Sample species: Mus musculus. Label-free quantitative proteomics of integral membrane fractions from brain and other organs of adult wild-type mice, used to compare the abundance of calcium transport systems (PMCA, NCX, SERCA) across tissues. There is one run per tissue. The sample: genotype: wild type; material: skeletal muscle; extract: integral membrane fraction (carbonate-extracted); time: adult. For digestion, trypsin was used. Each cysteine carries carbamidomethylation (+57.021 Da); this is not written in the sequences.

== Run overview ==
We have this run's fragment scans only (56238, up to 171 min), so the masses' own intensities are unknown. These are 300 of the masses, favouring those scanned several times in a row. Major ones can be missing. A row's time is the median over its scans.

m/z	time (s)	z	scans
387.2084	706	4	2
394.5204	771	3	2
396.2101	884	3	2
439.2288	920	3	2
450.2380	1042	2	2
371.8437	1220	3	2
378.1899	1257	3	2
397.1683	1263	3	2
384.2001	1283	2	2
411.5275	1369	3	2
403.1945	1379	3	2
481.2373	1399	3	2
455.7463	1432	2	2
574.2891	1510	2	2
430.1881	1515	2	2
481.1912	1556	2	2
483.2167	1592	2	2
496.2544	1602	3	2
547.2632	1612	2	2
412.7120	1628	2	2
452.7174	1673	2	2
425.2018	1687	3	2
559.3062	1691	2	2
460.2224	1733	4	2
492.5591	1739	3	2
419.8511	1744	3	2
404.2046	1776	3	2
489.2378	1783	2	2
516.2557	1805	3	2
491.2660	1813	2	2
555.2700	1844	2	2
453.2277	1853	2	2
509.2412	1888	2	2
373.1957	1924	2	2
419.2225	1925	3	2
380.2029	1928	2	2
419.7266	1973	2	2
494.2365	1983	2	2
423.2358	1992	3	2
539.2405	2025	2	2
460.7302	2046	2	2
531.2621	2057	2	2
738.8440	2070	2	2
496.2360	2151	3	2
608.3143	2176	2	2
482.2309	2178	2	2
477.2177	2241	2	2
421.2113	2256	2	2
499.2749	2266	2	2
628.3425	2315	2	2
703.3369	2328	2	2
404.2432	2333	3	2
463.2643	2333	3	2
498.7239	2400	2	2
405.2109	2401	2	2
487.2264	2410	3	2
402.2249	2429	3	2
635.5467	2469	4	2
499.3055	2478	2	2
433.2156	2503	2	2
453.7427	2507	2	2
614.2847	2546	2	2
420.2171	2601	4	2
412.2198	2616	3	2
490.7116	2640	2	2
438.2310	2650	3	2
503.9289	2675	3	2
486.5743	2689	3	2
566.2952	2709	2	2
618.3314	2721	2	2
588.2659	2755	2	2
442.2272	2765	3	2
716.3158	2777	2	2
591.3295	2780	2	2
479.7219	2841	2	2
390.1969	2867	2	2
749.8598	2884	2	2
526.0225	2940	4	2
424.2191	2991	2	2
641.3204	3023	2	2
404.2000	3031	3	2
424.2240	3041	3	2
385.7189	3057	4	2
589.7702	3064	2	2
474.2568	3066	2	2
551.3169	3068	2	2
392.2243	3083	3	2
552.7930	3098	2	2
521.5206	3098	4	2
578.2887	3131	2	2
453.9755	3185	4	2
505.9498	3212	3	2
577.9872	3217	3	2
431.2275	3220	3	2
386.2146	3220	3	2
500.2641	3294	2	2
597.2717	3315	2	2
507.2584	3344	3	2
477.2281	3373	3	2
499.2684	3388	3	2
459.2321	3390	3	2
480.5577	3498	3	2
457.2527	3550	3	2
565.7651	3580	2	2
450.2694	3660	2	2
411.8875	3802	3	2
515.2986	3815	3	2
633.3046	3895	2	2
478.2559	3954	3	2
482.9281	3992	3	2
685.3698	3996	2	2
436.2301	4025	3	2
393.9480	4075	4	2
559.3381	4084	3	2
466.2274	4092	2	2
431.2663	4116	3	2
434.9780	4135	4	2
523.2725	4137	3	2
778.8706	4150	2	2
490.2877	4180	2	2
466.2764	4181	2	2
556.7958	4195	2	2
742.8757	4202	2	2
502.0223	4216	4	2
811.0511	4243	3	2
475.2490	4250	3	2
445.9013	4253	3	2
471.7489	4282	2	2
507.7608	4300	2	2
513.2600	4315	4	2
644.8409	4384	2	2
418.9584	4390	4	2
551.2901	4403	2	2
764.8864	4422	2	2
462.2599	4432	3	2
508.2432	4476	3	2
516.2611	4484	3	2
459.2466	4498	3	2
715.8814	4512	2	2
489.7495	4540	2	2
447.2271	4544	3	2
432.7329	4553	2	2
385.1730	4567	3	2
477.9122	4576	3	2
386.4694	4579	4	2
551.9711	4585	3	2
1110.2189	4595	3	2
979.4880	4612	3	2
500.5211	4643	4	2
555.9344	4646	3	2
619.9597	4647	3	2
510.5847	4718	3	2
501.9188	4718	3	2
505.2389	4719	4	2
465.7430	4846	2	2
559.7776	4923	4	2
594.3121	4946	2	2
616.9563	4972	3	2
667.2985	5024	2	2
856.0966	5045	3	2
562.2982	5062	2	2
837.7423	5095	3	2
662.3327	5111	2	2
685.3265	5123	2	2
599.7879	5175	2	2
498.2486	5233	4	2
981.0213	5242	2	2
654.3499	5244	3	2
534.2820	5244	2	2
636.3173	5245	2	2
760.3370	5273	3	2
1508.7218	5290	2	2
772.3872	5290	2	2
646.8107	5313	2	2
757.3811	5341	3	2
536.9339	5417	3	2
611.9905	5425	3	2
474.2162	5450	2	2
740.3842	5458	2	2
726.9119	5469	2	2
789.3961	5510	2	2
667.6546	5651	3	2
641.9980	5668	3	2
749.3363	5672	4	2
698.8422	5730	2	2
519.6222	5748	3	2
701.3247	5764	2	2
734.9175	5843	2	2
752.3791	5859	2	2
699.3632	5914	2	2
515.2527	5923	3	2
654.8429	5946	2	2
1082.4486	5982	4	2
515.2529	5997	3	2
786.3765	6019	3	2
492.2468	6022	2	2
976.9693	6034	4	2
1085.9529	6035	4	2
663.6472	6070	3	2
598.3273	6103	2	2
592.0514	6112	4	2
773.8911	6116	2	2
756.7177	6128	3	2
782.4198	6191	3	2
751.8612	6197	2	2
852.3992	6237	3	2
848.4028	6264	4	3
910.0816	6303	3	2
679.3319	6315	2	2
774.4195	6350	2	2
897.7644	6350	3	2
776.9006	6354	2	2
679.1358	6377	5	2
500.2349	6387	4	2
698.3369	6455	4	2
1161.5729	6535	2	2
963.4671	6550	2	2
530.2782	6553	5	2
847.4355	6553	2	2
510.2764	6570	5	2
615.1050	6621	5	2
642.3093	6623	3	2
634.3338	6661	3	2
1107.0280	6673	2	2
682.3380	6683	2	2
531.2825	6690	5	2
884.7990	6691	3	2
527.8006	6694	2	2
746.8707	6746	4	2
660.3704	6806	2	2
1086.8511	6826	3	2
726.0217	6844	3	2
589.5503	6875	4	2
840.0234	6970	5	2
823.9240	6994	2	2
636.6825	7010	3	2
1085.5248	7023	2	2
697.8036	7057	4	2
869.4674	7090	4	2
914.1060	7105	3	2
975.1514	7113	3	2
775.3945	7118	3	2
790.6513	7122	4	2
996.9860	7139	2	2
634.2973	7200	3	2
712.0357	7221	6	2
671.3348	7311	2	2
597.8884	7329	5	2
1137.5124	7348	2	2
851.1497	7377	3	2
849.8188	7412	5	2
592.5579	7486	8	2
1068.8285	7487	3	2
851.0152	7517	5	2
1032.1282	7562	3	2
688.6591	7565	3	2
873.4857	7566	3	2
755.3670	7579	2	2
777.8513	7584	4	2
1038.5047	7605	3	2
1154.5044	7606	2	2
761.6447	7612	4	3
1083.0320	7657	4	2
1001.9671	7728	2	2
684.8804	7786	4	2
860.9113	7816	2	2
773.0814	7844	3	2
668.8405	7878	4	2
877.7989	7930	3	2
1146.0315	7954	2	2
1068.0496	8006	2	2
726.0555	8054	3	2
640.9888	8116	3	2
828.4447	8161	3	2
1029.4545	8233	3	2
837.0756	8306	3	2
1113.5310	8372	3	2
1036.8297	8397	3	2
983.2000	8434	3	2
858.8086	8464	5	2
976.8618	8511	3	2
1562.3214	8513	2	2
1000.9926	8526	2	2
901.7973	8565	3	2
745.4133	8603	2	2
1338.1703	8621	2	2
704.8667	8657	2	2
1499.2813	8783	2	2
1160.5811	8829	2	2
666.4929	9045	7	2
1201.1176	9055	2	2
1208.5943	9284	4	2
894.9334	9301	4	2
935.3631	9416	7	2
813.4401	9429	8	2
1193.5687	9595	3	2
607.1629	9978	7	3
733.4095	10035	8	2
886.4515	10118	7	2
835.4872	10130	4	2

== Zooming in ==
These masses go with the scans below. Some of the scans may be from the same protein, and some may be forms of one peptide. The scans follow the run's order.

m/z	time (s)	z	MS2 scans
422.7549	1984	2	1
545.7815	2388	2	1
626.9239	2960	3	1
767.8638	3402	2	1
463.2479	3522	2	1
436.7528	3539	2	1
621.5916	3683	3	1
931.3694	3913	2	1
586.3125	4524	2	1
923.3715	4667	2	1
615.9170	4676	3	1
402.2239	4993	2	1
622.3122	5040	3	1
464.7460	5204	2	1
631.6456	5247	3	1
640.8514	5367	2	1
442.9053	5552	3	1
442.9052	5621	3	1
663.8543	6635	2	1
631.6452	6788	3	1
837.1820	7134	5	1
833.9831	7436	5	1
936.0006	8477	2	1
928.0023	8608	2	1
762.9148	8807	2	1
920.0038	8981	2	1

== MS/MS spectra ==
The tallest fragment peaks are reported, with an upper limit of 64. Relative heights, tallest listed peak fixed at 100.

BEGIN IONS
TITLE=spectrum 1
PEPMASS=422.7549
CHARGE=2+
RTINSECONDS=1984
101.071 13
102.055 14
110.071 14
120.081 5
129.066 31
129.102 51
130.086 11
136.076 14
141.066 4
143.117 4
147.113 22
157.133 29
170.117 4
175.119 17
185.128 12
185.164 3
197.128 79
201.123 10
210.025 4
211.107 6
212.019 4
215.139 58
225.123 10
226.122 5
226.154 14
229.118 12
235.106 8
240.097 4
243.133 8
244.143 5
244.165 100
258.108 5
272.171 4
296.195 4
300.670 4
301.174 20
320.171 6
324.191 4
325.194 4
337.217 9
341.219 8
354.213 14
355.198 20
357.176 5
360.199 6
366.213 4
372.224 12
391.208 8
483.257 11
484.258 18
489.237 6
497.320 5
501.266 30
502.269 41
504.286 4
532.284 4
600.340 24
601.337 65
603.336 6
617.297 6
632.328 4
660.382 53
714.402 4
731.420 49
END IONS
Proposed peptide: LAYRPPK
Confidence: 0.99
Protein: Cytochrome c1, heme protein, mitochondrial (Cyc1, Q9D0M3)
Marked peaks: 147.11 (y1) | 244.17 (y2) | 341.22 (y3) | 497.32 (y4) | 660.38 (y5) | 731.42 (y6) | 366.21 (y6++) | 185.13 (b2) | 504.29 (b4) | 601.34 (b5) | 301.17 (b5++) | 129.10 (y1-H2O) | 130.09 (y1-NH3) | 226.15 (y2-H2O) | 324.19 (y3-NH3) | 157.13 (a2) | 391.21 (int. AYR) | 136.08 (imm(Y))

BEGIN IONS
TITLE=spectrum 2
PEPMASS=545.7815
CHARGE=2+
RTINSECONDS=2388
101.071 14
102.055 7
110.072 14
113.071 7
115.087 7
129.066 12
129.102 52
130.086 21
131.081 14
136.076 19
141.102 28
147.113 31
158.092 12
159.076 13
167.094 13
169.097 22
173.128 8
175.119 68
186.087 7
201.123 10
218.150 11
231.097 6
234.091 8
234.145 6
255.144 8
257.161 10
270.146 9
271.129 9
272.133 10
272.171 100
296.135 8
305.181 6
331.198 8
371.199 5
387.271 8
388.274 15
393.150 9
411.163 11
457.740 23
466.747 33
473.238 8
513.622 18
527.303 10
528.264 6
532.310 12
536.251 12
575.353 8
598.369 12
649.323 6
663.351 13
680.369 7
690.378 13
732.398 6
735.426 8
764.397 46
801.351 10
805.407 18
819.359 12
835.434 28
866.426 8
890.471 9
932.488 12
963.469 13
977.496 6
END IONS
Proposed peptide: GTPATMSQVAK
Confidence: 0.99
Protein: Cytochrome c1, heme protein, mitochondrial (Cyc1, Q9D0M3)
Marked peaks: 147.11 (y1) | 218.15 (y2) | 532.31 (y5) | 663.35 (y6) | 764.40 (y7) | 835.43 (y8) | 932.49 (y9) | 466.75 (y9++) | 159.08 (b2) | 129.10 (y1-H2O) | 130.09 (y1-NH3) | 201.12 (y2-NH3) | 457.74 (y9-H2O++) | 131.08 (a2) | 270.15 (int. TPA) | 101.07 (imm(Q))

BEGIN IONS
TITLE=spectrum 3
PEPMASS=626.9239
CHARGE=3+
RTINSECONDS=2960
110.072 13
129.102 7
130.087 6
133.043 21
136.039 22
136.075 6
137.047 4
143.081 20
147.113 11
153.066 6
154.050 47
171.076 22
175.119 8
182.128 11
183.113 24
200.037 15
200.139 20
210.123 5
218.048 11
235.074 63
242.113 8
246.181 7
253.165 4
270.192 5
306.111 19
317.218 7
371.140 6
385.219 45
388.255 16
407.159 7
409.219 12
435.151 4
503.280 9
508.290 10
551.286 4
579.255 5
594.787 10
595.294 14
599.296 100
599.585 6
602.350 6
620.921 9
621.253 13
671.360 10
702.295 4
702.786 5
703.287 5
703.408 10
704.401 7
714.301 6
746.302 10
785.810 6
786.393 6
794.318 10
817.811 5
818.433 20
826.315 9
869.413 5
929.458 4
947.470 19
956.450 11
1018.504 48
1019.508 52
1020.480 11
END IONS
Proposed peptide: QVCSSCHSM[Oxidation]DYVAYR
Confidence: 0.99
Protein: Cytochrome c1, heme protein, mitochondrial (Cyc1, Q9D0M3)
Marked peaks: 175.12 (y1) | 409.22 (y3) | 508.29 (y4) | 579.26 (y9++) | 702.79 (y11++) | 746.30 (y12++) | 826.32 (y13++) | 869.41 (y7-CH4SO) | 956.45 (y8-CH4SO) | 714.30 (y12-CH4SO++) | 794.32 (y13-CH4SO++) | 817.81 (y13-NH3++) | 210.12 (b2-H2O) | 371.14 (b3-NH3) | 200.14 (a2) | 620.92 (parent-H2O+++) | 621.25 (parent-NH3+++) | 110.07 (imm(H)) | 133.04 (imm(C(cam))) | 136.08 (imm(Y)) | 703.29 (y11++ isotope)
Probably co-isolated: SM[Oxidation]AEDTVDAAVK [z=2] - 147.11 (y1) | 235.07 (b2) | 246.18 (y2) | 306.11 (b3) | 317.22 (y3) | 388.26 (y4) | 435.15 (b4) | 503.28 (y5) | 602.35 (y6) | 947.47 (y9) | 1018.50 (y10)

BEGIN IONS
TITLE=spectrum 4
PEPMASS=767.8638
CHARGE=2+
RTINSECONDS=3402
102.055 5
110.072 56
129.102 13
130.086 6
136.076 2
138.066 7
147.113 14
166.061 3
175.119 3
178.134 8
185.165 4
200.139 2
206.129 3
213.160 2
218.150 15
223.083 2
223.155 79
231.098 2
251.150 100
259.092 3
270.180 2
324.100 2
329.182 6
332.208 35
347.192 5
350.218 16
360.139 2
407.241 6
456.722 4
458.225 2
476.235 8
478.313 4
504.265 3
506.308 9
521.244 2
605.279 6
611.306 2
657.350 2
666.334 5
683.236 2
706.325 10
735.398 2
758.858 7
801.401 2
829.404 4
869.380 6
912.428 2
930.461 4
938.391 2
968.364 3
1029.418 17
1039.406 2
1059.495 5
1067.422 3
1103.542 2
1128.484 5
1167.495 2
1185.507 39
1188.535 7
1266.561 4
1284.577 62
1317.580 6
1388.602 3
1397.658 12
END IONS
Proposed peptide: HLVGVCYTEEEAK
Confidence: 0.99
Protein: Cytochrome c1, heme protein, mitochondrial (Cyc1, Q9D0M3)
Marked peaks: 147.11 (y1) | 218.15 (y2) | 347.19 (y3) | 476.24 (y4) | 605.28 (y5) | 706.33 (y6) | 869.38 (y7) | 1029.42 (y8) | 1128.48 (y9) | 1185.51 (y10) | 1284.58 (y11) | 1397.66 (y12) | 251.15 (b2) | 350.22 (b3) | 407.24 (b4) | 506.31 (b5) | 666.33 (b6) | 829.40 (b7) | 1059.50 (b9) | 1188.54 (b10) | 1317.58 (b11) | 1388.60 (b12) | 129.10 (y1-H2O) | 130.09 (y1-NH3) | 200.14 (y2-H2O) | 329.18 (y3-H2O) | 458.23 (y4-H2O) | 1167.50 (y10-H2O) | 1266.56 (y11-H2O) | 332.21 (b3-H2O) | 456.72 (b8-H2O++) | 521.24 (b9-H2O++) | 223.16 (a2) | 478.31 (a5) | 758.86 (parent-H2O++) | 185.17 (int. LV-CO) | 213.16 (int. LV) | 231.10 (int. TE) | 259.09 (int. EE) | 270.18 (int. LVG) | 324.10 (int. CY) | 360.14 (int. TEE) | 102.06 (imm(E)) | 110.07 (imm(H)) | 136.08 (imm(Y))

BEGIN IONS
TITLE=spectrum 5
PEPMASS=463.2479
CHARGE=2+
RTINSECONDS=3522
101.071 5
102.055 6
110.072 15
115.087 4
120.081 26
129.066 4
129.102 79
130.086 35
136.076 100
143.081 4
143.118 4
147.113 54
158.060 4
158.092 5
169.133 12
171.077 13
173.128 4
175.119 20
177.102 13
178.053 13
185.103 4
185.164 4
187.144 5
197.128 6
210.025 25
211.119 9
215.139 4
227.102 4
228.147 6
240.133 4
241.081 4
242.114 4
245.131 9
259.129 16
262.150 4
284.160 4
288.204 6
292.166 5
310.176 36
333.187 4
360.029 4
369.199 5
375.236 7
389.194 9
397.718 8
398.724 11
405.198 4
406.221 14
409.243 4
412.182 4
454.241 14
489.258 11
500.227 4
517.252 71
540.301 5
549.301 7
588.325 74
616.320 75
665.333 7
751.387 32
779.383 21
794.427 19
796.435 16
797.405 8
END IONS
Proposed peptide: [Formyl]-RGFQVYK
Confidence: 0.80
Protein: Cytochrome c1, heme protein, mitochondrial (Cyc1, Q9D0M3), if the peptide is right
Marked peaks: 147.11 (y1) | 310.18 (y2) | 409.24 (y3) | 185.10 (b1) | 389.19 (b3) | 517.25 (b4) | 259.13 (b4++) | 616.32 (b5) | 779.38 (b6) | 129.10 (y1-H2O) | 130.09 (y1-NH3) | 292.17 (y2-H2O) | 500.23 (b4-NH3) | 489.26 (a4) | 588.33 (a5) | 751.39 (a6) | 454.24 (parent-H2O++) | 101.07 (imm(Q)) | 120.08 (imm(F)) | 136.08 (imm(Y))

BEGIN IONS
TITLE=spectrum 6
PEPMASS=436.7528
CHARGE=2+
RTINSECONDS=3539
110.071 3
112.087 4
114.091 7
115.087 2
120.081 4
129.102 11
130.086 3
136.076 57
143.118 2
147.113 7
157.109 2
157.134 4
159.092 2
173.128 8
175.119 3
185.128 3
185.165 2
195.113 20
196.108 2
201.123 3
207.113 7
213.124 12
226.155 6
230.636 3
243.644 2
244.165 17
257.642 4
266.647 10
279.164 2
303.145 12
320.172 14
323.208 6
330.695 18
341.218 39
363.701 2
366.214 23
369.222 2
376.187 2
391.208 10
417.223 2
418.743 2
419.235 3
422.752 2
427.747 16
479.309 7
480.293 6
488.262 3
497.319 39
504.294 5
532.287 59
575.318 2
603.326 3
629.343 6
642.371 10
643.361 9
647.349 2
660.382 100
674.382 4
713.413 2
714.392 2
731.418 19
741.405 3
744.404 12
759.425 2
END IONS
Against scan 1, the neutral mass is about 28.00 Da heavier. Shared peaks include that scan's y1, y2, y3, y4, y5, y6 and y6++. Shifted by that mass: scan 1's b2 to 213.12, b4 to 532.29, b5 to 629.34.
Proposed peptide: [Formyl]-LAYRPPK
Confidence: 0.85
Protein: Cytochrome c1, heme protein, mitochondrial (Cyc1, Q9D0M3)
Marked peaks: 147.11 (y1) | 244.17 (y2) | 341.22 (y3) | 497.32 (y4) | 660.38 (y5) | 330.70 (y5++) | 731.42 (y6) | 366.21 (y6++) | 213.12 (b2) | 376.19 (b3) | 532.29 (b4) | 266.65 (b4++) | 629.34 (b5) | 363.70 (b6++) | 129.10 (y1-H2O) | 130.09 (y1-NH3) | 226.16 (y2-H2O) | 323.21 (y3-H2O) | 479.31 (y4-H2O) | 480.29 (y4-NH3) | 643.36 (y5-NH3) | 714.39 (y6-NH3) | 195.11 (b2-H2O) | 257.64 (b4-H2O++) | 114.09 (a1) | 185.13 (a2) | 504.29 (a4) | 427.75 (parent-H2O++) | 320.17 (int. YR) | 391.21 (int. AYR) | 417.22 (int. YRP) | 488.26 (int. AYRP) | 112.09 (imm(R-NH3)) | 136.08 (imm(Y))

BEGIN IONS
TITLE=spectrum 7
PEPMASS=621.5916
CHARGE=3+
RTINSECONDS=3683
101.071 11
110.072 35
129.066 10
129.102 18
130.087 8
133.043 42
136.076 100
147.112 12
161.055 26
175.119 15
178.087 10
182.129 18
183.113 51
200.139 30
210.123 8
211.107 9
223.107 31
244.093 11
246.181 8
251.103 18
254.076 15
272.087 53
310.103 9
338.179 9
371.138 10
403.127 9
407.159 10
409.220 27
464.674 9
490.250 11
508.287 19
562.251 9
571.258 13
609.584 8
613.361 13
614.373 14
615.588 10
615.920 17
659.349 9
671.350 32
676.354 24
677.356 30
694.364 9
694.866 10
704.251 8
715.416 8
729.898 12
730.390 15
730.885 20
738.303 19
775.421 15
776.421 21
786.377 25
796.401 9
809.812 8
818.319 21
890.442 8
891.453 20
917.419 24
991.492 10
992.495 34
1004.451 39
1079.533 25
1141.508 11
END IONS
Against scan 3, the neutral mass is about 16.00 Da lighter. Recurring here: scan 3's y1, y3 and y4. Shifted by that mass, divided by the ion's charge: scan 3's y9++ to 571.26, y12++ to 738.30, y13++ to 818.32.
Proposed peptide: QVCSSCHSMDYVAYR
Confidence: 0.99
Protein: Cytochrome c1, heme protein, mitochondrial (Cyc1, Q9D0M3)
Marked peaks: 175.12 (y1) | 338.18 (y2) | 409.22 (y3) | 508.29 (y4) | 671.35 (y5) | 786.38 (y6) | 917.42 (y7) | 1004.45 (y8) | 1141.51 (y9) | 571.26 (y9++) | 738.30 (y12++) | 818.32 (y13++) | 562.25 (y9-H2O++) | 809.81 (y13-NH3++) | 210.12 (b2-H2O) | 211.11 (b2-NH3) | 371.14 (b3-NH3) | 704.25 (b6-H2O) | 464.67 (b8-H2O++) | 101.07 (a1) | 200.14 (a2) | 615.59 (parent-H2O+++) | 615.92 (parent-NH3+++) | 110.07 (imm(H)) | 133.04 (imm(C(cam))) | 136.08 (imm(Y))

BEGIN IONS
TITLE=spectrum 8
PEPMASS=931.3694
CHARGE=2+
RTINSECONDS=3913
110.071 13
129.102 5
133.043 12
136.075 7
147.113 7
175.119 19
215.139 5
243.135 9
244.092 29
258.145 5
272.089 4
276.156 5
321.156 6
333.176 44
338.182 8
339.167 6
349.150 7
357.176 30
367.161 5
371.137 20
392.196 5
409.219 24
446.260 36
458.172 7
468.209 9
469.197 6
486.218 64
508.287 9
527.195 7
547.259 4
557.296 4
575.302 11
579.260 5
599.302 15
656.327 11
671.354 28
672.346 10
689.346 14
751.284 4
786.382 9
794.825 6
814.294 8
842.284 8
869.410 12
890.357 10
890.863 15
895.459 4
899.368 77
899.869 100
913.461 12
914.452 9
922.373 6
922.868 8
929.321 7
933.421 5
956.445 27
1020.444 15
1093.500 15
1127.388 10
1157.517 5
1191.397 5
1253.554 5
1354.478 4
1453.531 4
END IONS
Against scan 3, the neutral mass is about 17.03 Da lighter. Shared peaks include scan 3's y1, y3, y4 and y9++.
Proposed peptide: [Gln->pyro-Glu]-QVCSSCHSM[Oxidation]DYVAYR
Confidence: 0.99
Protein: Cytochrome c1, heme protein, mitochondrial (Cyc1, Q9D0M3)
Marked peaks: 175.12 (y1) | 338.18 (y2) | 409.22 (y3) | 508.29 (y4) | 671.35 (y5) | 786.38 (y6) | 933.42 (y7) | 1020.44 (y8) | 1157.52 (y9) | 579.26 (y9++) | 371.14 (b3) | 458.17 (b4) | 842.28 (b7) | 929.32 (b8) | 1191.40 (b10) | 1453.53 (b12) | 321.16 (y2-NH3) | 392.20 (y3-NH3) | 956.45 (y8-CH4SO) | 547.26 (y9-CH4SO++) | 527.20 (b5-H2O) | 1127.39 (b10-CH4SO) | 814.29 (a7) | 899.37 (parent-CH4SO++) | 922.37 (parent-H2O++) | 922.87 (parent-NH3++) | 110.07 (imm(H)) | 133.04 (imm(C(cam))) | 136.08 (imm(Y)) | 899.87 (parent-CH4SO++ isotope)

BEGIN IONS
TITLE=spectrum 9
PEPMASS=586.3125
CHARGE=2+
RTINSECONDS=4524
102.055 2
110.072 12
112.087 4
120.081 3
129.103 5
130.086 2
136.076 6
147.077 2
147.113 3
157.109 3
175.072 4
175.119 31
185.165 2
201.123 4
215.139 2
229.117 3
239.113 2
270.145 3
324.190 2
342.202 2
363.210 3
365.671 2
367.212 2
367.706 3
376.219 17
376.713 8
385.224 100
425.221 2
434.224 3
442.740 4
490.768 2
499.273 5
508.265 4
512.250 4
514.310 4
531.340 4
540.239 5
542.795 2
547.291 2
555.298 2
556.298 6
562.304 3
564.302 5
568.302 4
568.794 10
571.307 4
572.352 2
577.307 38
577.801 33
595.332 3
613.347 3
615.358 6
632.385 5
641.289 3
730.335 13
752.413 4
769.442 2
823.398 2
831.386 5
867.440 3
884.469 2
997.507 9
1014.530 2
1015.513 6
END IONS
Proposed peptide: SSLDHTSIRR
Confidence: 0.99
Protein: Cytochrome c1, heme protein, mitochondrial (Cyc1, Q9D0M3)
Marked peaks: 175.12 (y1) | 531.34 (y4) | 632.39 (y5) | 769.44 (y6) | 385.22 (y6++) | 884.47 (y7) | 442.74 (y7++) | 542.80 (y9++) | 175.07 (b2) | 540.24 (b5) | 641.29 (b6) | 997.51 (b9) | 157.11 (y1-H2O) | 514.31 (y4-NH3) | 615.36 (y5-NH3) | 752.41 (y6-NH3) | 376.22 (y6-H2O++) | 376.71 (y6-NH3++) | 867.44 (y7-NH3) | 434.22 (y7-NH3++) | 490.77 (y8-NH3++) | 270.15 (b3-H2O) | 823.40 (b8-H2O) | 147.08 (a2) | 512.25 (a5) | 577.31 (parent-H2O++) | 577.80 (parent-NH3++) | 201.12 (int. SL) | 229.12 (int. LD) | 239.11 (int. HT) | 110.07 (imm(H)) | 112.09 (imm(R-NH3))

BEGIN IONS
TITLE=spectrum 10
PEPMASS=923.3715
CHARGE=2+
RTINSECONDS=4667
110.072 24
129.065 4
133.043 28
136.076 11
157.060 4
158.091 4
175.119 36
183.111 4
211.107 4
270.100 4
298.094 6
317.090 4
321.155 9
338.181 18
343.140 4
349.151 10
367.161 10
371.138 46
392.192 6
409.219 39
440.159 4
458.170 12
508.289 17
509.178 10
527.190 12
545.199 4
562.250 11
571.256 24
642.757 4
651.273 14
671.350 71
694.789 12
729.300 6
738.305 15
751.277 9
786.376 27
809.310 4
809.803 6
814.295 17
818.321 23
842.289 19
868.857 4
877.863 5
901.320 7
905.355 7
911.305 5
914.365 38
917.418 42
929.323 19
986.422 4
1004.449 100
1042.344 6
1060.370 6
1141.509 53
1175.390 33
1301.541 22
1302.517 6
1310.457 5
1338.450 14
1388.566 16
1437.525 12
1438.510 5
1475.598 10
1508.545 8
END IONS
Against scan 8, the neutral mass is about 16.00 Da lighter. Recurring here: scan 8's b7, b8, y1, y2, y3, y4, y5 and y6. Moved by the same mass: that scan's b10 to 1175.39, b12 to 1437.53, y7 to 917.42, y8 to 1004.45, y9 to 1141.51.
Proposed peptide: [Gln->pyro-Glu]-QVCSSCHSMDYVAYR
Confidence: 0.99
Protein: Cytochrome c1, heme protein, mitochondrial (Cyc1, Q9D0M3)
Marked peaks: 175.12 (y1) | 338.18 (y2) | 409.22 (y3) | 508.29 (y4) | 671.35 (y5) | 786.38 (y6) | 917.42 (y7) | 1004.45 (y8) | 1141.51 (y9) | 571.26 (y9++) | 1301.54 (y10) | 651.27 (y10++) | 1388.57 (y11) | 694.79 (y11++) | 1475.60 (y12) | 738.31 (y12++) | 818.32 (y13++) | 211.11 (b2) | 371.14 (b3) | 458.17 (b4) | 545.20 (b5) | 842.29 (b7) | 929.32 (b8) | 1060.37 (b9) | 1175.39 (b10) | 1338.45 (b11) | 1437.53 (b12) | 1508.55 (b13) | 158.09 (y1-NH3) | 321.16 (y2-NH3) | 392.19 (y3-NH3) | 562.25 (y9-H2O++) | 642.76 (y10-NH3++) | 729.30 (y12-H2O++) | 809.31 (y13-H2O++) | 809.80 (y13-NH3++) | 440.16 (b4-H2O) | 527.19 (b5-H2O) | 911.31 (b8-H2O) | 1042.34 (b9-H2O) | 183.11 (a2) | 343.14 (a3) | 814.30 (a7) | 1310.46 (a11) | 914.37 (parent-H2O++) | 270.10 (int. CH-CO) | 298.09 (int. CH) | 110.07 (imm(H)) | 133.04 (imm(C(cam))) | 136.08 (imm(Y))

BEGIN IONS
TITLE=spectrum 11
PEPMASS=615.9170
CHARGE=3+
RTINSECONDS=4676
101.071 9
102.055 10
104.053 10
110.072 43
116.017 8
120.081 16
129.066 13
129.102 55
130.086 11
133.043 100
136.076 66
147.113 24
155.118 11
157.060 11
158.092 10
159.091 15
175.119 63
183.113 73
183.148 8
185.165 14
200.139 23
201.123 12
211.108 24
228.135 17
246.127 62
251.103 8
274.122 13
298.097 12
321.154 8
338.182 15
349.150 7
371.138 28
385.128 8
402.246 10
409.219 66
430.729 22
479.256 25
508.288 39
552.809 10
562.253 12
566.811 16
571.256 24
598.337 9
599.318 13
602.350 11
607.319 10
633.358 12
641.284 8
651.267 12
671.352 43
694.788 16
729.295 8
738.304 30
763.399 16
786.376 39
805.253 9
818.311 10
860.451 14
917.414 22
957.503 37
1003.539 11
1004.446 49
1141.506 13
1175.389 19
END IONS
Same neutral mass as scan 10, at another charge and at about the same time. The peaks in common include that scan's y7, y8, y9, y9++, y10++, y11++, y12++ and y13++.
Proposed peptide: [Gln->pyro-Glu]-QVCSSCHSMDYVAYR
Confidence: 0.99
Protein: Cytochrome c1, heme protein, mitochondrial (Cyc1, Q9D0M3)
Marked peaks: 175.12 (y1) | 338.18 (y2) | 409.22 (y3) | 508.29 (y4) | 671.35 (y5) | 786.38 (y6) | 917.41 (y7) | 1004.45 (y8) | 1141.51 (y9) | 571.26 (y9++) | 651.27 (y10++) | 694.79 (y11++) | 738.30 (y12++) | 818.31 (y13++) | 211.11 (b2) | 371.14 (b3) | 1175.39 (b10) | 158.09 (y1-NH3) | 321.15 (y2-NH3) | 562.25 (y9-H2O++) | 729.30 (y12-H2O++) | 183.11 (a2) | 298.10 (int. CH) | 385.13 (int. SCH) | 101.07 (imm(Q)) | 104.05 (imm(M)) | 110.07 (imm(H)) | 133.04 (imm(C(cam))) | 136.08 (imm(Y))

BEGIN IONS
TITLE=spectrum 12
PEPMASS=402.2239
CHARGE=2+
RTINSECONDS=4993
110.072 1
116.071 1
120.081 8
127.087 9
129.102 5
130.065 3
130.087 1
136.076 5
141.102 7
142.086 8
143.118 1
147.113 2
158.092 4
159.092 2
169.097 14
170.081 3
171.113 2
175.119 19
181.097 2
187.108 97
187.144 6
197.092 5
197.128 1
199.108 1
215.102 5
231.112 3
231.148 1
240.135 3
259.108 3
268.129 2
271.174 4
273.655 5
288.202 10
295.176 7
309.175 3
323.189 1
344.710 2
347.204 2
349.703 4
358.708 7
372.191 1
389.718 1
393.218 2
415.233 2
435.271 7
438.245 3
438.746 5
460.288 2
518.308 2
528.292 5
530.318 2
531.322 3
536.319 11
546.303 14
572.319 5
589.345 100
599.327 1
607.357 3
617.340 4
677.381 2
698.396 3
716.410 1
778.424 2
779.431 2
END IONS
Proposed peptide: DVAT[Dehydrated]FLR
Confidence: 0.40
Protein: Cytochrome c1, heme protein, mitochondrial (Cyc1, Q9D0M3) (or a close relative), if the peptide is right
Marked peaks: 175.12 (y1) | 288.20 (y2) | 435.27 (y3) | 518.31 (y4) | 589.35 (y5) | 295.18 (y5++) | 344.71 (y6++) | 215.10 (b2) | 158.09 (y1-NH3) | 271.17 (y2-NH3) | 572.32 (y5-NH3) | 197.09 (b2-H2O) | 268.13 (b3-H2O) | 187.11 (a2) | 393.22 (parent-H2O++) | 143.12 (int. VA-CO) | 171.11 (int. VA) | 231.11 (int. T[Dehydrated]F) | 415.23 (int. AT[Dehydrated]FL) | 120.08 (imm(F))

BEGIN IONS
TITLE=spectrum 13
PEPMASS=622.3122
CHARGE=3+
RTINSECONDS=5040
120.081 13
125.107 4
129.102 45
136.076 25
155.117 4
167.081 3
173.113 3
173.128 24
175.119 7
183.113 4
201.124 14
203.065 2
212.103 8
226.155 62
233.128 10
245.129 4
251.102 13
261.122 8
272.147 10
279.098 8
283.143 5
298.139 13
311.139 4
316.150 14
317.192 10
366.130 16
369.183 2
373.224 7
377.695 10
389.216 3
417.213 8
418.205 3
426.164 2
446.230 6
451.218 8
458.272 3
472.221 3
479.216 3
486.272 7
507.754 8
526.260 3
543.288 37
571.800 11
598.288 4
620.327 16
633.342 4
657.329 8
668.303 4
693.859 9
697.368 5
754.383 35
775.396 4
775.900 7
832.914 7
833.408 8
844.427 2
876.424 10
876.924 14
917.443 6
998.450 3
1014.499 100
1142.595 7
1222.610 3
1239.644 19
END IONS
Proposed peptide: LSDYFPKPYPNPEAAR
Confidence: 0.99
Protein: Cytochrome c1, heme protein, mitochondrial (Cyc1, Q9D0M3)
Marked peaks: 175.12 (y1) | 317.19 (y3) | 446.23 (y4) | 543.29 (y5) | 272.15 (y5++) | 657.33 (y6) | 754.38 (y7) | 377.70 (y7++) | 917.44 (y8) | 1014.50 (y9) | 507.75 (y9++) | 1142.60 (y10) | 571.80 (y10++) | 1239.64 (y11) | 620.33 (y11++) | 693.86 (y12++) | 775.40 (y13++) | 832.91 (y14++) | 876.42 (y15++) | 201.12 (b2) | 316.15 (b3) | 479.22 (b4) | 526.26 (y5-NH3) | 369.18 (y7-NH3++) | 1222.61 (y11-NH3) | 183.11 (b2-H2O) | 298.14 (b3-H2O) | 417.21 (b7-H2O++) | 173.13 (a2) | 451.22 (a4) | 203.07 (int. SD) | 212.10 (int. PN) | 226.16 (int. PK) | 233.13 (int. PY-CO) | 245.13 (int. FP) | 251.10 (int. DY-CO) | 261.12 (int. PY) | 279.10 (int. DY) | 283.14 (int. YF-CO) | 311.14 (int. YF) | 366.13 (int. SDY) | 373.22 (int. FPK) | 389.22 (int. KPY) | 426.16 (int. DYF) | 472.22 (int. PYPN) | 486.27 (int. PKPY) | 697.37 (int. PKPYPN) | 120.08 (imm(F)) | 136.08 (imm(Y)) | 775.90 (y13++ isotope) | 833.41 (y14++ isotope) | 876.92 (y15++ isotope)

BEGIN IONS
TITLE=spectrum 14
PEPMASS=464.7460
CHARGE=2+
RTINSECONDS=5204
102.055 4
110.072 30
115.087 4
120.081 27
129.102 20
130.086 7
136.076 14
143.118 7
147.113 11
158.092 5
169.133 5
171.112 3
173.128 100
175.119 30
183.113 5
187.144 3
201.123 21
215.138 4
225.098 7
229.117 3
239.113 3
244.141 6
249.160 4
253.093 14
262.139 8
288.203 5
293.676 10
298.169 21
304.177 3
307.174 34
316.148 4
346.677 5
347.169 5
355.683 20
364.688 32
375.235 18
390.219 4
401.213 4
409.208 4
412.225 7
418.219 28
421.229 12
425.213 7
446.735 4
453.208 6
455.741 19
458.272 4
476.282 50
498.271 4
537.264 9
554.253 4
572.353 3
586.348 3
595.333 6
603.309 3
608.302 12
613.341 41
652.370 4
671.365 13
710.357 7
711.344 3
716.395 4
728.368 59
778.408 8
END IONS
Compared with scan 9, the neutral mass is about 243.13 Da lighter. The peaks in common include scan 9's y1. Moved by the same mass, divided by the ion's charge: scan 9's y4 to 288.20 (y2 here), y9++ to 421.23 (y7++ here).
Proposed peptide: SLDHTSIR
Confidence: 0.99
Protein: Cytochrome c1, heme protein, mitochondrial (Cyc1, Q9D0M3)
Marked peaks: 175.12 (y1) | 288.20 (y2) | 375.24 (y3) | 476.28 (y4) | 613.34 (y5) | 307.17 (y5++) | 728.37 (y6) | 364.69 (y6++) | 421.23 (y7++) | 201.12 (b2) | 316.15 (b3) | 453.21 (b4) | 554.25 (b5) | 158.09 (y1-NH3) | 458.27 (y4-H2O) | 595.33 (y5-H2O) | 298.17 (y5-H2O++) | 710.36 (y6-H2O) | 711.34 (y6-NH3) | 355.68 (y6-H2O++) | 412.23 (y7-H2O++) | 183.11 (b2-H2O) | 173.13 (a2) | 425.21 (a4) | 455.74 (parent-H2O++) | 225.10 (int. DH-CO) | 229.12 (int. LD) | 239.11 (int. HT) | 253.09 (int. DH) | 110.07 (imm(H))

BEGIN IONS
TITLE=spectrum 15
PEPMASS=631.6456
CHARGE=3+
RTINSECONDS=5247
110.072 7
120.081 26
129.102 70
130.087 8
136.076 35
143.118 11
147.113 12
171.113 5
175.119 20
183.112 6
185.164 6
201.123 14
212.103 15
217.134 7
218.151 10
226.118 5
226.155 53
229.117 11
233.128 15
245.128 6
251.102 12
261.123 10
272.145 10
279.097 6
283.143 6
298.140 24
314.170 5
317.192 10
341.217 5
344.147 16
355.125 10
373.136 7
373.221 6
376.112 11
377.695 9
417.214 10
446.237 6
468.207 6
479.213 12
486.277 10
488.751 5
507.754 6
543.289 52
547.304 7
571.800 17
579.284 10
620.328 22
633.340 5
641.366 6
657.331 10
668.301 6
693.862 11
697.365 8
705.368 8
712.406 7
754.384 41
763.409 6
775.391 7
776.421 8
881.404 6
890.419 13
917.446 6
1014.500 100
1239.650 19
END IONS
Against scan 13, this peptide measures about 28.00 Da heavier. The peaks in common include that scan's y8, y9, y9++, y10++, y11, y11++, y12++ and y13++. Shifted by that mass, divided by the ion's charge: scan 13's b2 to 229.12, b3 to 344.15, y15++ to 890.42.
Proposed peptide: LS[Formyl]DYFPKPYPNPEAAR
Confidence: 0.60
Other possibilities: [Formyl]-LSDYFPKPYPNPEAAR, probability 0.05
Protein: Cytochrome c1, heme protein, mitochondrial (Cyc1, Q9D0M3), if the peptide is right
Marked peaks (first sequence): 175.12 (y1) | 317.19 (y3) | 446.24 (y4) | 543.29 (y5) | 272.15 (y5++) | 657.33 (y6) | 754.38 (y7) | 377.70 (y7++) | 917.45 (y8) | 1014.50 (y9) | 507.75 (y9++) | 571.80 (y10++) | 1239.65 (y11) | 620.33 (y11++) | 693.86 (y12++) | 775.39 (y13++) | 890.42 (y15++) | 229.12 (b2) | 344.15 (b3) | 881.40 (y15-H2O++) | 201.12 (a2) | 212.10 (int. PN) | 217.13 (int. FP-CO) | 226.16 (int. PK) | 233.13 (int. PY-CO) | 245.13 (int. FP) | 251.10 (int. DY-CO) | 261.12 (int. PY) | 279.10 (int. DY) | 298.14 (int. PEA) | 373.22 (int. FPK) | 697.37 (int. PKPYPN) | 120.08 (imm(F)) | 136.08 (imm(Y))

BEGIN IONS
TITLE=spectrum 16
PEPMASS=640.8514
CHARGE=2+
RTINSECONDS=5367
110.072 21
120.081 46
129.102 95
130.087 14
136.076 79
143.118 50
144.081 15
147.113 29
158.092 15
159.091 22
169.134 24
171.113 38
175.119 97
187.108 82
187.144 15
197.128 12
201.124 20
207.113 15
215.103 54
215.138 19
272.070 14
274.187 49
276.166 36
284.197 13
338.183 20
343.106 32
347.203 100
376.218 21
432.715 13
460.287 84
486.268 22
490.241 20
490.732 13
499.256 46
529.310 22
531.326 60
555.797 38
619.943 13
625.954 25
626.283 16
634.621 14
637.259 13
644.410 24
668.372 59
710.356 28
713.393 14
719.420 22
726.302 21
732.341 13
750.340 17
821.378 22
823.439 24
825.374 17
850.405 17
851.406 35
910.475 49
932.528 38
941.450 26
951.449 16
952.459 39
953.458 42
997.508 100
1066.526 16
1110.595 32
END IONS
Proposed peptide: GLLSSLD[Dehydrated]HTSIR
Confidence: 0.45
Other possibilities: GLLSSLDHT[Dehydrated]SIR, probability 0.20; GLLSSLDHTS[Dehydrated]IR, probability 0.20
Protein: Cytochrome c1, heme protein, mitochondrial (Cyc1, Q9D0M3)
Marked peaks (first sequence): 175.12 (y1) | 710.36 (y6) | 823.44 (y7) | 910.48 (y8) | 997.51 (y9) | 499.26 (y9++) | 1110.60 (y10) | 555.80 (y10++) | 171.11 (b2) | 284.20 (b3) | 668.37 (b7) | 158.09 (y1-NH3) | 143.12 (a2) | 110.07 (imm(H))

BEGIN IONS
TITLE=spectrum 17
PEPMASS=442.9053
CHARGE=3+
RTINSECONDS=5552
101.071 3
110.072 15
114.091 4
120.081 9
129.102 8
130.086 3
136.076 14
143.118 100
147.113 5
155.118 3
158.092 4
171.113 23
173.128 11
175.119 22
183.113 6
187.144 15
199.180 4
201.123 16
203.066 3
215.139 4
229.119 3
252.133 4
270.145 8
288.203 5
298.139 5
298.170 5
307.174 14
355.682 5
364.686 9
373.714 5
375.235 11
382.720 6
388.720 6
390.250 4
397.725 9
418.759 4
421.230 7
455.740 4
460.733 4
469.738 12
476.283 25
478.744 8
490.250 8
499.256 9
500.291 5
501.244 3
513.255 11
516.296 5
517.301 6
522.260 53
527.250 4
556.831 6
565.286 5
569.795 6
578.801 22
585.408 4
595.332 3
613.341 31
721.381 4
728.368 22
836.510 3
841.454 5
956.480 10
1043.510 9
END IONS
Compared with scan 14, this peptide measures about 398.22 Da heavier. Shared peaks include scan 14's y2, y3, y4, y5, y5++, y6, y6++ and y7++.
Proposed peptide: GLLSS[Formyl]LDHTSIR
Confidence: 0.90
Protein: Cytochrome c1, heme protein, mitochondrial (Cyc1, Q9D0M3)
Marked peaks: 175.12 (y1) | 288.20 (y2) | 375.24 (y3) | 476.28 (y4) | 613.34 (y5) | 307.17 (y5++) | 728.37 (y6) | 364.69 (y6++) | 841.45 (y7) | 421.23 (y7++) | 956.48 (y8) | 478.74 (y8++) | 1043.51 (y9) | 522.26 (y9++) | 578.80 (y10++) | 171.11 (b2) | 158.09 (y1-NH3) | 595.33 (y5-H2O) | 298.17 (y5-H2O++) | 355.68 (y6-H2O++) | 469.74 (y8-H2O++) | 513.26 (y9-H2O++) | 569.80 (y10-H2O++) | 143.12 (a2) | 173.13 (int. LS-CO) | 183.11 (int. LS-H2O) | 201.12 (int. LS) | 203.07 (int. SS[Formyl]) | 229.12 (int. S[Formyl]L) | 110.07 (imm(H))

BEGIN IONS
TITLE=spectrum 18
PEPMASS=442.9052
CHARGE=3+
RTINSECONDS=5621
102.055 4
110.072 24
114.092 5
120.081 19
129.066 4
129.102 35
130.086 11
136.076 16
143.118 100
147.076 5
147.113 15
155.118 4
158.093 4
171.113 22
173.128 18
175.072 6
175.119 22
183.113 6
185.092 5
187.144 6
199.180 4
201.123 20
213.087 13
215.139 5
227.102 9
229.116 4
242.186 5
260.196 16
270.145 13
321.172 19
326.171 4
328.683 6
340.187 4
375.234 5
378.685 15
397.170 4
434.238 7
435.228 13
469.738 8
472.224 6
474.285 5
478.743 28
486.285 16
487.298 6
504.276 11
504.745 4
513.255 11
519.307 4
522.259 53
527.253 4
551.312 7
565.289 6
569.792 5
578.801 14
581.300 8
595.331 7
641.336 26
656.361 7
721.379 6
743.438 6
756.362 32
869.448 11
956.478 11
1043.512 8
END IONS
The same precursor as scan 17. A modification may sit on another residue here, which would move the fragments between the two sites. Shared peaks include scan 17's b2, y1, y3, y8, y8++, y9, y9++ and y10++.
Proposed peptide: GLLSSLDHT[Formyl]SIR
Confidence: 0.80
Other possibilities: GLLSSLDHTS[Formyl]IR, probability 0.10
Protein: Cytochrome c1, heme protein, mitochondrial (Cyc1, Q9D0M3)
Marked peaks (first sequence): 175.12 (y1) | 375.23 (y3) | 504.28 (y4) | 641.34 (y5) | 321.17 (y5++) | 756.36 (y6) | 378.69 (y6++) | 869.45 (y7) | 435.23 (y7++) | 956.48 (y8) | 478.74 (y8++) | 1043.51 (y9) | 522.26 (y9++) | 578.80 (y10++) | 171.11 (b2) | 158.09 (y1-NH3) | 469.74 (y8-H2O++) | 513.26 (y9-H2O++) | 569.79 (y10-H2O++) | 143.12 (a2) | 147.08 (int. SS-CO) | 173.13 (int. LS-CO) | 175.07 (int. SS) | 183.11 (int. LS-H2O) | 201.12 (int. LS) | 229.12 (int. LD) | 110.07 (imm(H))

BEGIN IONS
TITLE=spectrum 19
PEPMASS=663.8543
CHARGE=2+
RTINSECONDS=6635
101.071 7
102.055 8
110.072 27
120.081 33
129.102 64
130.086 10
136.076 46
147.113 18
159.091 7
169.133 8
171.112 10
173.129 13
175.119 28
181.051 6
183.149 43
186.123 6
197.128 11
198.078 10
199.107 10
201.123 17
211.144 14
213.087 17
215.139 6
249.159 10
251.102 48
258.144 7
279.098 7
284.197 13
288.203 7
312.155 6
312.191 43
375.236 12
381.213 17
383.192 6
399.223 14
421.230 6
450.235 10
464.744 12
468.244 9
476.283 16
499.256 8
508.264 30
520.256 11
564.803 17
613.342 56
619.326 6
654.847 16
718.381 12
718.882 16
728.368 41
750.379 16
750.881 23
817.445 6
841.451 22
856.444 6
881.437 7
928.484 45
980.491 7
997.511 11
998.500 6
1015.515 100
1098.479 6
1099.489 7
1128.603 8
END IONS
Same neutral mass as scan 17, in a different charge state, but 18 min later. A modification may sit on another residue here, which would move the fragments between the two sites. Shared peaks include scan 17's y1, y2, y3, y4, y5, y6, y7 and y7++.
Proposed peptide: [Formyl]-GLLSSLDHTSIR
Confidence: 0.90
Protein: Cytochrome c1, heme protein, mitochondrial (Cyc1, Q9D0M3)
Marked peaks: 175.12 (y1) | 288.20 (y2) | 375.24 (y3) | 476.28 (y4) | 613.34 (y5) | 728.37 (y6) | 841.45 (y7) | 421.23 (y7++) | 928.48 (y8) | 464.74 (y8++) | 1015.52 (y9) | 508.26 (y9++) | 1128.60 (y10) | 564.80 (y10++) | 199.11 (b2) | 312.19 (b3) | 399.22 (b4) | 520.26 (b10++) | 997.51 (y9-H2O) | 499.26 (y9-H2O++) | 381.21 (b4-H2O) | 468.24 (b5-H2O) | 171.11 (a2) | 284.20 (a3) | 654.85 (parent-H2O++) | 173.13 (int. LS-CO) | 201.12 (int. LS) | 110.07 (imm(H))

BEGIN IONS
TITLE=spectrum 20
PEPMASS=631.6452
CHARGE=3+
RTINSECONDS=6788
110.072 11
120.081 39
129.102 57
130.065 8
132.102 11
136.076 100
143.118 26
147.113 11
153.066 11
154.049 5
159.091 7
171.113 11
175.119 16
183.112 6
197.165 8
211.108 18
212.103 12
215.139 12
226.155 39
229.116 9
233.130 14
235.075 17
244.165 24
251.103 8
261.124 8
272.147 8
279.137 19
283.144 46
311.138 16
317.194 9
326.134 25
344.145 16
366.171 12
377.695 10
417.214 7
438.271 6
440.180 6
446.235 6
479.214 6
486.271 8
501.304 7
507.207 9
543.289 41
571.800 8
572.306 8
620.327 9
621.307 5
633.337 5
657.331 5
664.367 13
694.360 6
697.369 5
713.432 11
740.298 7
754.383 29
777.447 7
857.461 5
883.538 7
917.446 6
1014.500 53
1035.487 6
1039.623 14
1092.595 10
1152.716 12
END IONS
Compared with scan 13, the neutral mass is about 28.00 Da heavier. The peaks in common include that scan's y5++, y6, y7, y7++, y8, y9, y10++ and y11++. Moved by the same mass: scan 13's b2 to 229.12, b3 to 344.15, b4 to 507.21.
Proposed peptide: [Formyl]-LSDYFPKPYPNPEAAR
Confidence: 0.80
Other possibilities: LS[Formyl]DYFPKPYPNPEAAR, probability 0.10
Protein: Cytochrome c1, heme protein, mitochondrial (Cyc1, Q9D0M3)
Marked peaks (first sequence): 175.12 (y1) | 317.19 (y3) | 446.24 (y4) | 543.29 (y5) | 272.15 (y5++) | 657.33 (y6) | 754.38 (y7) | 377.70 (y7++) | 917.45 (y8) | 1014.50 (y9) | 571.80 (y10++) | 620.33 (y11++) | 229.12 (b2) | 344.15 (b3) | 507.21 (b4) | 211.11 (b2-H2O) | 326.13 (b3-H2O) | 479.21 (a4) | 212.10 (int. PN) | 226.16 (int. PK) | 233.13 (int. PY-CO) | 261.12 (int. PY) | 283.14 (int. YF-CO) | 311.14 (int. YF) | 486.27 (int. PKPY) | 697.37 (int. PKPYPN) | 120.08 (imm(F)) | 136.08 (imm(Y)) | 572.31 (y10++ isotope)

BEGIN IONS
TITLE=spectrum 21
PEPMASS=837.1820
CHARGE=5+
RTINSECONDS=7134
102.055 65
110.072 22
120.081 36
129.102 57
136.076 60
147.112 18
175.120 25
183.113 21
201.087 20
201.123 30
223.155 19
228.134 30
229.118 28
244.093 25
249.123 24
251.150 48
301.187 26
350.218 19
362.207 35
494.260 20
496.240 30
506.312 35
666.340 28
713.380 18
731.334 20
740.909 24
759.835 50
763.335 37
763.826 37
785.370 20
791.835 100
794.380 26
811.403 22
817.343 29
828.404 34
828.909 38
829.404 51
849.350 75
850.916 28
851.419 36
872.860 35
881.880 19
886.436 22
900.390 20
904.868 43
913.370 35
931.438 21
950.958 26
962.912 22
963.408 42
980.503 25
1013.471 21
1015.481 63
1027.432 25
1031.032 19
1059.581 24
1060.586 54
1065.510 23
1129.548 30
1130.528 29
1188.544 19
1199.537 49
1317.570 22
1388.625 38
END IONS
Compared with scan 4, this peptide measures about 2647.16 Da heavier. Recurring here: scan 4's b3, b5, b6, b7, b10, b11, b12 and y1.
Proposed peptide: HLVGVCYTEEEAKALAEEVEVQDGPNDDGEM[Oxidation]FM[Oxidation]RPGK
Confidence: 0.99
Protein: Cytochrome c1, heme protein, mitochondrial (Cyc1, Q9D0M3)
Marked peaks: 147.11 (y1) | 301.19 (y3) | 1199.54 (y10) | 763.34 (y13++) | 791.84 (y14++) | 849.35 (y15++) | 913.37 (y16++) | 962.91 (y17++) | 1027.43 (y18++) | 251.15 (b2) | 350.22 (b3) | 506.31 (b5) | 666.34 (b6) | 829.40 (b7) | 1188.54 (b10) | 1317.57 (b11) | 1388.63 (b12) | 794.38 (b14++) | 850.92 (b15++) | 886.44 (b16++) | 950.96 (b17++) | 1015.48 (b18++) | 1129.55 (b20++) | 129.10 (y1-H2O) | 759.84 (y14-CH4SO++) | 904.87 (y16-NH3++) | 811.40 (b7-H2O) | 785.37 (b14-H2O++) | 223.16 (a2) | 201.09 (int. EA) | 201.12 (int. EV-CO) | 228.13 (int. VQ) | 229.12 (int. EV) | 244.09 (int. QD) | 102.06 (imm(E)) | 110.07 (imm(H)) | 120.08 (imm(F)) | 136.08 (imm(Y)) | 851.42 (b15++ isotope) | 963.41 (y17++ isotope)

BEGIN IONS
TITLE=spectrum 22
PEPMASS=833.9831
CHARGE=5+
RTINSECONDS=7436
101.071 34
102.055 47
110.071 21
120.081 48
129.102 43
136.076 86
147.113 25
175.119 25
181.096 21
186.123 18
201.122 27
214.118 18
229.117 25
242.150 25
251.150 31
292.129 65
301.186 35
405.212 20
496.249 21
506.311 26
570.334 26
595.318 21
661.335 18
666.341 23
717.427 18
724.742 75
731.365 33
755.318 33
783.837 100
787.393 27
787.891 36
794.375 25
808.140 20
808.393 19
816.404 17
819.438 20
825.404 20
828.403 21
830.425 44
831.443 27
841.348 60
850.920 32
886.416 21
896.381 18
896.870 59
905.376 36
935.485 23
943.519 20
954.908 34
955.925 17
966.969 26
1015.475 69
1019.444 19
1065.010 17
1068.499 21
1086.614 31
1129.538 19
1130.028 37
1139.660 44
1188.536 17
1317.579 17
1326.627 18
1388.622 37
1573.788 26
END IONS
Against scan 21, the neutral mass is about 15.99 Da lighter. Shared peaks include scan 21's b11, b12, b14++, b15++, b18++, b20++, y1 and y3. Moved by the same mass, divided by the ion's charge: that scan's y14++ to 783.84, y15++ to 841.35, y16++ to 905.38, y17++ to 954.91, y18++ to 1019.44.
Proposed peptide: HLVGVCYTEEEAKALAEEVEVQDGPNDDGEM[Oxidation]FMRPGK
Confidence: 0.60
Other possibilities: HLVGVCYTEEEAKALAEEVEVQDGPNDDGEMFM[Oxidation]RPGK, probability 0.35
Protein: Cytochrome c1, heme protein, mitochondrial (Cyc1, Q9D0M3)
Marked peaks (first sequence): 147.11 (y1) | 301.19 (y3) | 1068.50 (y9) | 755.32 (y13++) | 783.84 (y14++) | 841.35 (y15++) | 905.38 (y16++) | 954.91 (y17++) | 1019.44 (y18++) | 251.15 (b2) | 506.31 (b5) | 666.34 (b6) | 1188.54 (b10) | 1317.58 (b11) | 1388.62 (b12) | 794.38 (b14++) | 850.92 (b15++) | 1015.48 (b18++) | 1065.01 (b19++) | 1129.54 (b20++) | 886.42 (b24+++) | 129.10 (y1-H2O) | 186.12 (y2-H2O) | 896.38 (y16-H2O++) | 896.87 (y16-NH3++) | 201.12 (int. EV-CO) | 229.12 (int. EV) | 101.07 (imm(Q)) | 102.06 (imm(E)) | 110.07 (imm(H)) | 120.08 (imm(F)) | 136.08 (imm(Y))

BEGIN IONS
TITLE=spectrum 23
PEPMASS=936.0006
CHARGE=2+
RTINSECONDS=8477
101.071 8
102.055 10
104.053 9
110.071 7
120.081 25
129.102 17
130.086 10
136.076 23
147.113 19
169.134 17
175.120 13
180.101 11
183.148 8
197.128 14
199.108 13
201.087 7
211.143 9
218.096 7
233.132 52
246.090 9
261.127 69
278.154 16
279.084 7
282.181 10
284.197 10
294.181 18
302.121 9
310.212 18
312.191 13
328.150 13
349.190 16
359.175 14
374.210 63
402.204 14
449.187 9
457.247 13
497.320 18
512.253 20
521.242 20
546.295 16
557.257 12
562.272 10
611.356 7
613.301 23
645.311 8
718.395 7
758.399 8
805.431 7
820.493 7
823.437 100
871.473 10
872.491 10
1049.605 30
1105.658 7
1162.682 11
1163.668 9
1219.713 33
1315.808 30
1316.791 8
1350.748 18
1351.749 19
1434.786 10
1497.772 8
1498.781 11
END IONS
Proposed peptide: M[Oxidation]LLM[Oxidation]MGLLLPLTYAMK
Confidence: 0.99
Protein: Cytochrome c1, heme protein, mitochondrial (Cyc1, Q9D0M3)
Marked peaks: 147.11 (y1) | 278.15 (y2) | 349.19 (y3) | 512.25 (y4) | 613.30 (y5) | 823.44 (y7) | 1049.61 (y9) | 1162.68 (y10) | 1219.71 (y11) | 1350.75 (y12) | 261.13 (b2) | 374.21 (b3) | 521.24 (b4) | 129.10 (y1-H2O) | 130.09 (y1-NH3) | 805.43 (y7-H2O) | 197.13 (b2-CH4SO) | 310.21 (b3-CH4SO) | 457.25 (b4-CH4SO) | 645.31 (b6-CH4SO) | 758.40 (b7-CH4SO) | 871.47 (b8-CH4SO) | 233.13 (a2) | 183.15 (int. LP-CO) | 211.14 (int. LP) | 279.08 (int. M[Oxidation]M) | 284.20 (int. GLL) | 294.18 (int. PLT-H2O) | 312.19 (int. PLT) | 449.19 (int. LM[Oxidation]MG) | 546.30 (int. PLTYA) | 104.05 (imm(M)) | 136.08 (imm(Y)) | 1351.75 (y12 isotope)

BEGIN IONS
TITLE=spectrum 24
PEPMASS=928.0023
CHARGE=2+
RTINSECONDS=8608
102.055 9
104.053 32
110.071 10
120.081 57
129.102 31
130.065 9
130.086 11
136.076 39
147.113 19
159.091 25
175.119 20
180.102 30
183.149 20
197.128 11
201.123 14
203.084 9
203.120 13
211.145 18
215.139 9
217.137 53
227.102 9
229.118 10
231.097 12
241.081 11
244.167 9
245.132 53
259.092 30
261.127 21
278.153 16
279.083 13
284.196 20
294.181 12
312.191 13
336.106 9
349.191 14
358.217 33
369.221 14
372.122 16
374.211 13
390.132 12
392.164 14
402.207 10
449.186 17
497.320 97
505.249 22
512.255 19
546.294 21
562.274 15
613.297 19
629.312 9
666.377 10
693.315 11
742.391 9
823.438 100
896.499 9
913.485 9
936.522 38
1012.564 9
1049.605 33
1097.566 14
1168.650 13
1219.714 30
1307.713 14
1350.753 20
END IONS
Compared with scan 23, the neutral mass is about 16.00 Da lighter. The peaks in common include scan 23's y2, y3, y4, y5, y7, y9, y11 and y12. Moved by the same mass: that scan's b2 to 245.13, b3 to 358.22, b4 to 505.25.
Proposed peptide: MLLM[Oxidation]MGLLLPLTYAMK
Confidence: 0.95
Other possibilities: M[Oxidation]LLMMGLLLPLTYAMK, probability 0.05
Protein: Cytochrome c1, heme protein, mitochondrial (Cyc1, Q9D0M3)
Marked peaks (first sequence): 147.11 (y1) | 278.15 (y2) | 349.19 (y3) | 512.26 (y4) | 613.30 (y5) | 823.44 (y7) | 936.52 (y8) | 1049.61 (y9) | 1219.71 (y11) | 1350.75 (y12) | 245.13 (b2) | 358.22 (b3) | 505.25 (b4) | 693.32 (b6) | 129.10 (y1-H2O) | 130.09 (y1-NH3) | 261.13 (y2-NH3) | 629.31 (b6-CH4SO) | 217.14 (a2) | 183.15 (int. LP-CO) | 197.13 (int. LT-H2O) | 203.08 (int. AM) | 211.15 (int. LP) | 215.14 (int. LT) | 279.08 (int. M[Oxidation]M) | 284.20 (int. GLL) | 294.18 (int. PLT-H2O) | 312.19 (int. PLT) | 336.11 (int. M[Oxidation]MG) | 374.21 (int. LLM[Oxidation]) | 392.16 (int. LM[Oxidation]M) | 449.19 (int. LM[Oxidation]MG) | 546.29 (int. PLTYA) | 104.05 (imm(M)) | 136.08 (imm(Y))

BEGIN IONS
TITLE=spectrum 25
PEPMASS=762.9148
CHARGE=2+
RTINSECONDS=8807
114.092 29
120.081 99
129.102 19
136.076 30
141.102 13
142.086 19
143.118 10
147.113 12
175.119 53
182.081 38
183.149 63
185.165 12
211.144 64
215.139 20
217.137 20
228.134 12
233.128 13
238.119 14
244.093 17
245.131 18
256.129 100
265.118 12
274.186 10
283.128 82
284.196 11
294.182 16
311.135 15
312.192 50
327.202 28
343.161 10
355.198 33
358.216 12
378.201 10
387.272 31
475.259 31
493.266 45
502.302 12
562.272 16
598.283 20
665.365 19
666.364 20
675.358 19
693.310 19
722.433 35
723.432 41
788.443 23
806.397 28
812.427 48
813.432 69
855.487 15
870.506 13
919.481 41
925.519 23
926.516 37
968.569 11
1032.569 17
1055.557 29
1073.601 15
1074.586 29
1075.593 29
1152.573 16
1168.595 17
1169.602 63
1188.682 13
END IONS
Against scan 24, the neutral mass is about 330.17 Da lighter. Recurring here: that scan's b2, b3 and b6. Shifted by that mass: that scan's y4 to 182.08 (y1 here), y5 to 283.13 (y2 here), y7 to 493.27 (y4 here).
Proposed peptide: MLLMM[Oxidation]GLLLPLTY
Confidence: 0.60
Other possibilities: MLLM[Oxidation]MGLLLPLTY, probability 0.35
Protein: Cytochrome c1, heme protein, mitochondrial (Cyc1, Q9D0M3)
Marked peaks (first sequence): 182.08 (y1) | 283.13 (y2) | 493.27 (y4) | 245.13 (b2) | 358.22 (b3) | 693.31 (b6) | 806.40 (b7) | 919.48 (b8) | 1032.57 (b9) | 265.12 (y2-H2O) | 378.20 (y3-H2O) | 475.26 (y4-H2O) | 855.49 (b8-CH4SO) | 968.57 (b9-CH4SO) | 217.14 (a2) | 284.20 (int. GLL) | 294.18 (int. PLT-H2O) | 312.19 (int. PLT) | 136.08 (imm(Y))

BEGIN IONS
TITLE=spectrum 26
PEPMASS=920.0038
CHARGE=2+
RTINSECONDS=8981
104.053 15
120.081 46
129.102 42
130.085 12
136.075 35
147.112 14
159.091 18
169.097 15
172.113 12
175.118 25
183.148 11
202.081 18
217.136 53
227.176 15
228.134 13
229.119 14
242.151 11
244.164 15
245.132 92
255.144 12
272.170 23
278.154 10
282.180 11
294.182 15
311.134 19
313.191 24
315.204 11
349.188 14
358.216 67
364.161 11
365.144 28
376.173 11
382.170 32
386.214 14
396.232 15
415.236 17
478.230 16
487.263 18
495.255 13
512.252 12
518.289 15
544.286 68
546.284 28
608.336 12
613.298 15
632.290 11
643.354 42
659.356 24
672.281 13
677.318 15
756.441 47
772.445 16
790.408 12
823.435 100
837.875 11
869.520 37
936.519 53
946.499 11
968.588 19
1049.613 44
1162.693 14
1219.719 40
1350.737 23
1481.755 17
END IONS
Compared with scan 24, this peptide measures about 16.00 Da lighter. Shared peaks include that scan's y3, y4, y5, y7, y8, y9, y11 and y12. Shifted by that mass: that scan's b6 to 677.32.
Proposed peptide: MLLMMGLLLPLTYAMK
Confidence: 0.99
Protein: Cytochrome c1, heme protein, mitochondrial (Cyc1, Q9D0M3)
Marked peaks: 147.11 (y1) | 278.15 (y2) | 349.19 (y3) | 512.25 (y4) | 613.30 (y5) | 823.44 (y7) | 936.52 (y8) | 1049.61 (y9) | 1162.69 (y10) | 1219.72 (y11) | 1350.74 (y12) | 245.13 (b2) | 358.22 (b3) | 677.32 (b6) | 790.41 (b7) | 129.10 (y1-H2O) | 130.09 (y1-NH3) | 217.14 (a2) | 227.18 (int. LL) | 376.17 (int. LMM) | 415.24 (int. MGLL) | 104.05 (imm(M)) | 136.08 (imm(Y))

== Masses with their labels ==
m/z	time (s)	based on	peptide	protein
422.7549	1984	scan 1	LAYRPPK	Cyc1
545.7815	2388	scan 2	GTPATMSQVAK	Cyc1
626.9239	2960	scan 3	QVCSSCHSM[Oxidation]DYVAYR	Cyc1
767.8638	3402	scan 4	HLVGVCYTEEEAK	Cyc1
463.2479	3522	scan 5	[Formyl]-RGFQVYK (uncertain)	Cyc1, if the peptide is right
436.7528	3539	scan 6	[Formyl]-LAYRPPK	Cyc1
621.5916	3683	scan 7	QVCSSCHSMDYVAYR	Cyc1
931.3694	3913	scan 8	[Gln->pyro-Glu]-QVCSSCHSM[Oxidation]DYVAYR	Cyc1
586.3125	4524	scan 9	SSLDHTSIRR	Cyc1
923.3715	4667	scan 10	[Gln->pyro-Glu]-QVCSSCHSMDYVAYR	Cyc1
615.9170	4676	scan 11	[Gln->pyro-Glu]-QVCSSCHSMDYVAYR	Cyc1
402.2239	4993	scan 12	DVAT[Dehydrated]FLR (only a guess)	Cyc1 (or a close relative), if the peptide is right
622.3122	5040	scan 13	LSDYFPKPYPNPEAAR	Cyc1
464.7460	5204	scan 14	SLDHTSIR	Cyc1
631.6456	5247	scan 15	LS[Formyl]DYFPKPYPNPEAAR (uncertain)	Cyc1, if the peptide is right
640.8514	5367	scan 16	GLLSSLD[Dehydrated]HTSIR (site uncertain)	Cyc1
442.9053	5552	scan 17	GLLSS[Formyl]LDHTSIR	Cyc1
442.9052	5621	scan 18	GLLSSLDHT[Formyl]SIR (site uncertain)	Cyc1
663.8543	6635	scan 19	[Formyl]-GLLSSLDHTSIR	Cyc1
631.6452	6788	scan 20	[Formyl]-LSDYFPKPYPNPEAAR (site uncertain)	Cyc1
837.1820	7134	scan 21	HLVGVCYTEEEAKALAEEVEVQDGPNDDGEM[Oxidation]FM[Oxidation]RPGK	Cyc1
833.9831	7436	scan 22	HLVGVCYTEEEAKALAEEVEVQDGPNDDGEM[Oxidation]FMRPGK (site uncertain)	Cyc1
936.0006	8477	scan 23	M[Oxidation]LLM[Oxidation]MGLLLPLTYAMK	Cyc1
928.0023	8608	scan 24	MLLM[Oxidation]MGLLLPLTYAMK (site uncertain)	Cyc1
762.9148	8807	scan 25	MLLMM[Oxidation]GLLLPLTY (site uncertain)	Cyc1
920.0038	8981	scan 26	MLLMMGLLLPLTYAMK	Cyc1

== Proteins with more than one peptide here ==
- Scans 1, 2, 3, 4, 6, 7, 8, 9, 10, 11, 13, 14, 16, 17, 18, 19, 20, 21, 22, 23, 24, 25 and 26: 11 peptides of Cytochrome c1, heme protein, mitochondrial (Cyc1, Q9D0M3). These scans cover residues 100-112, 119-186, 258-268, 292-307 and 319-325 of its 325 residues. Scans 5, 12 and 15 may belong here too.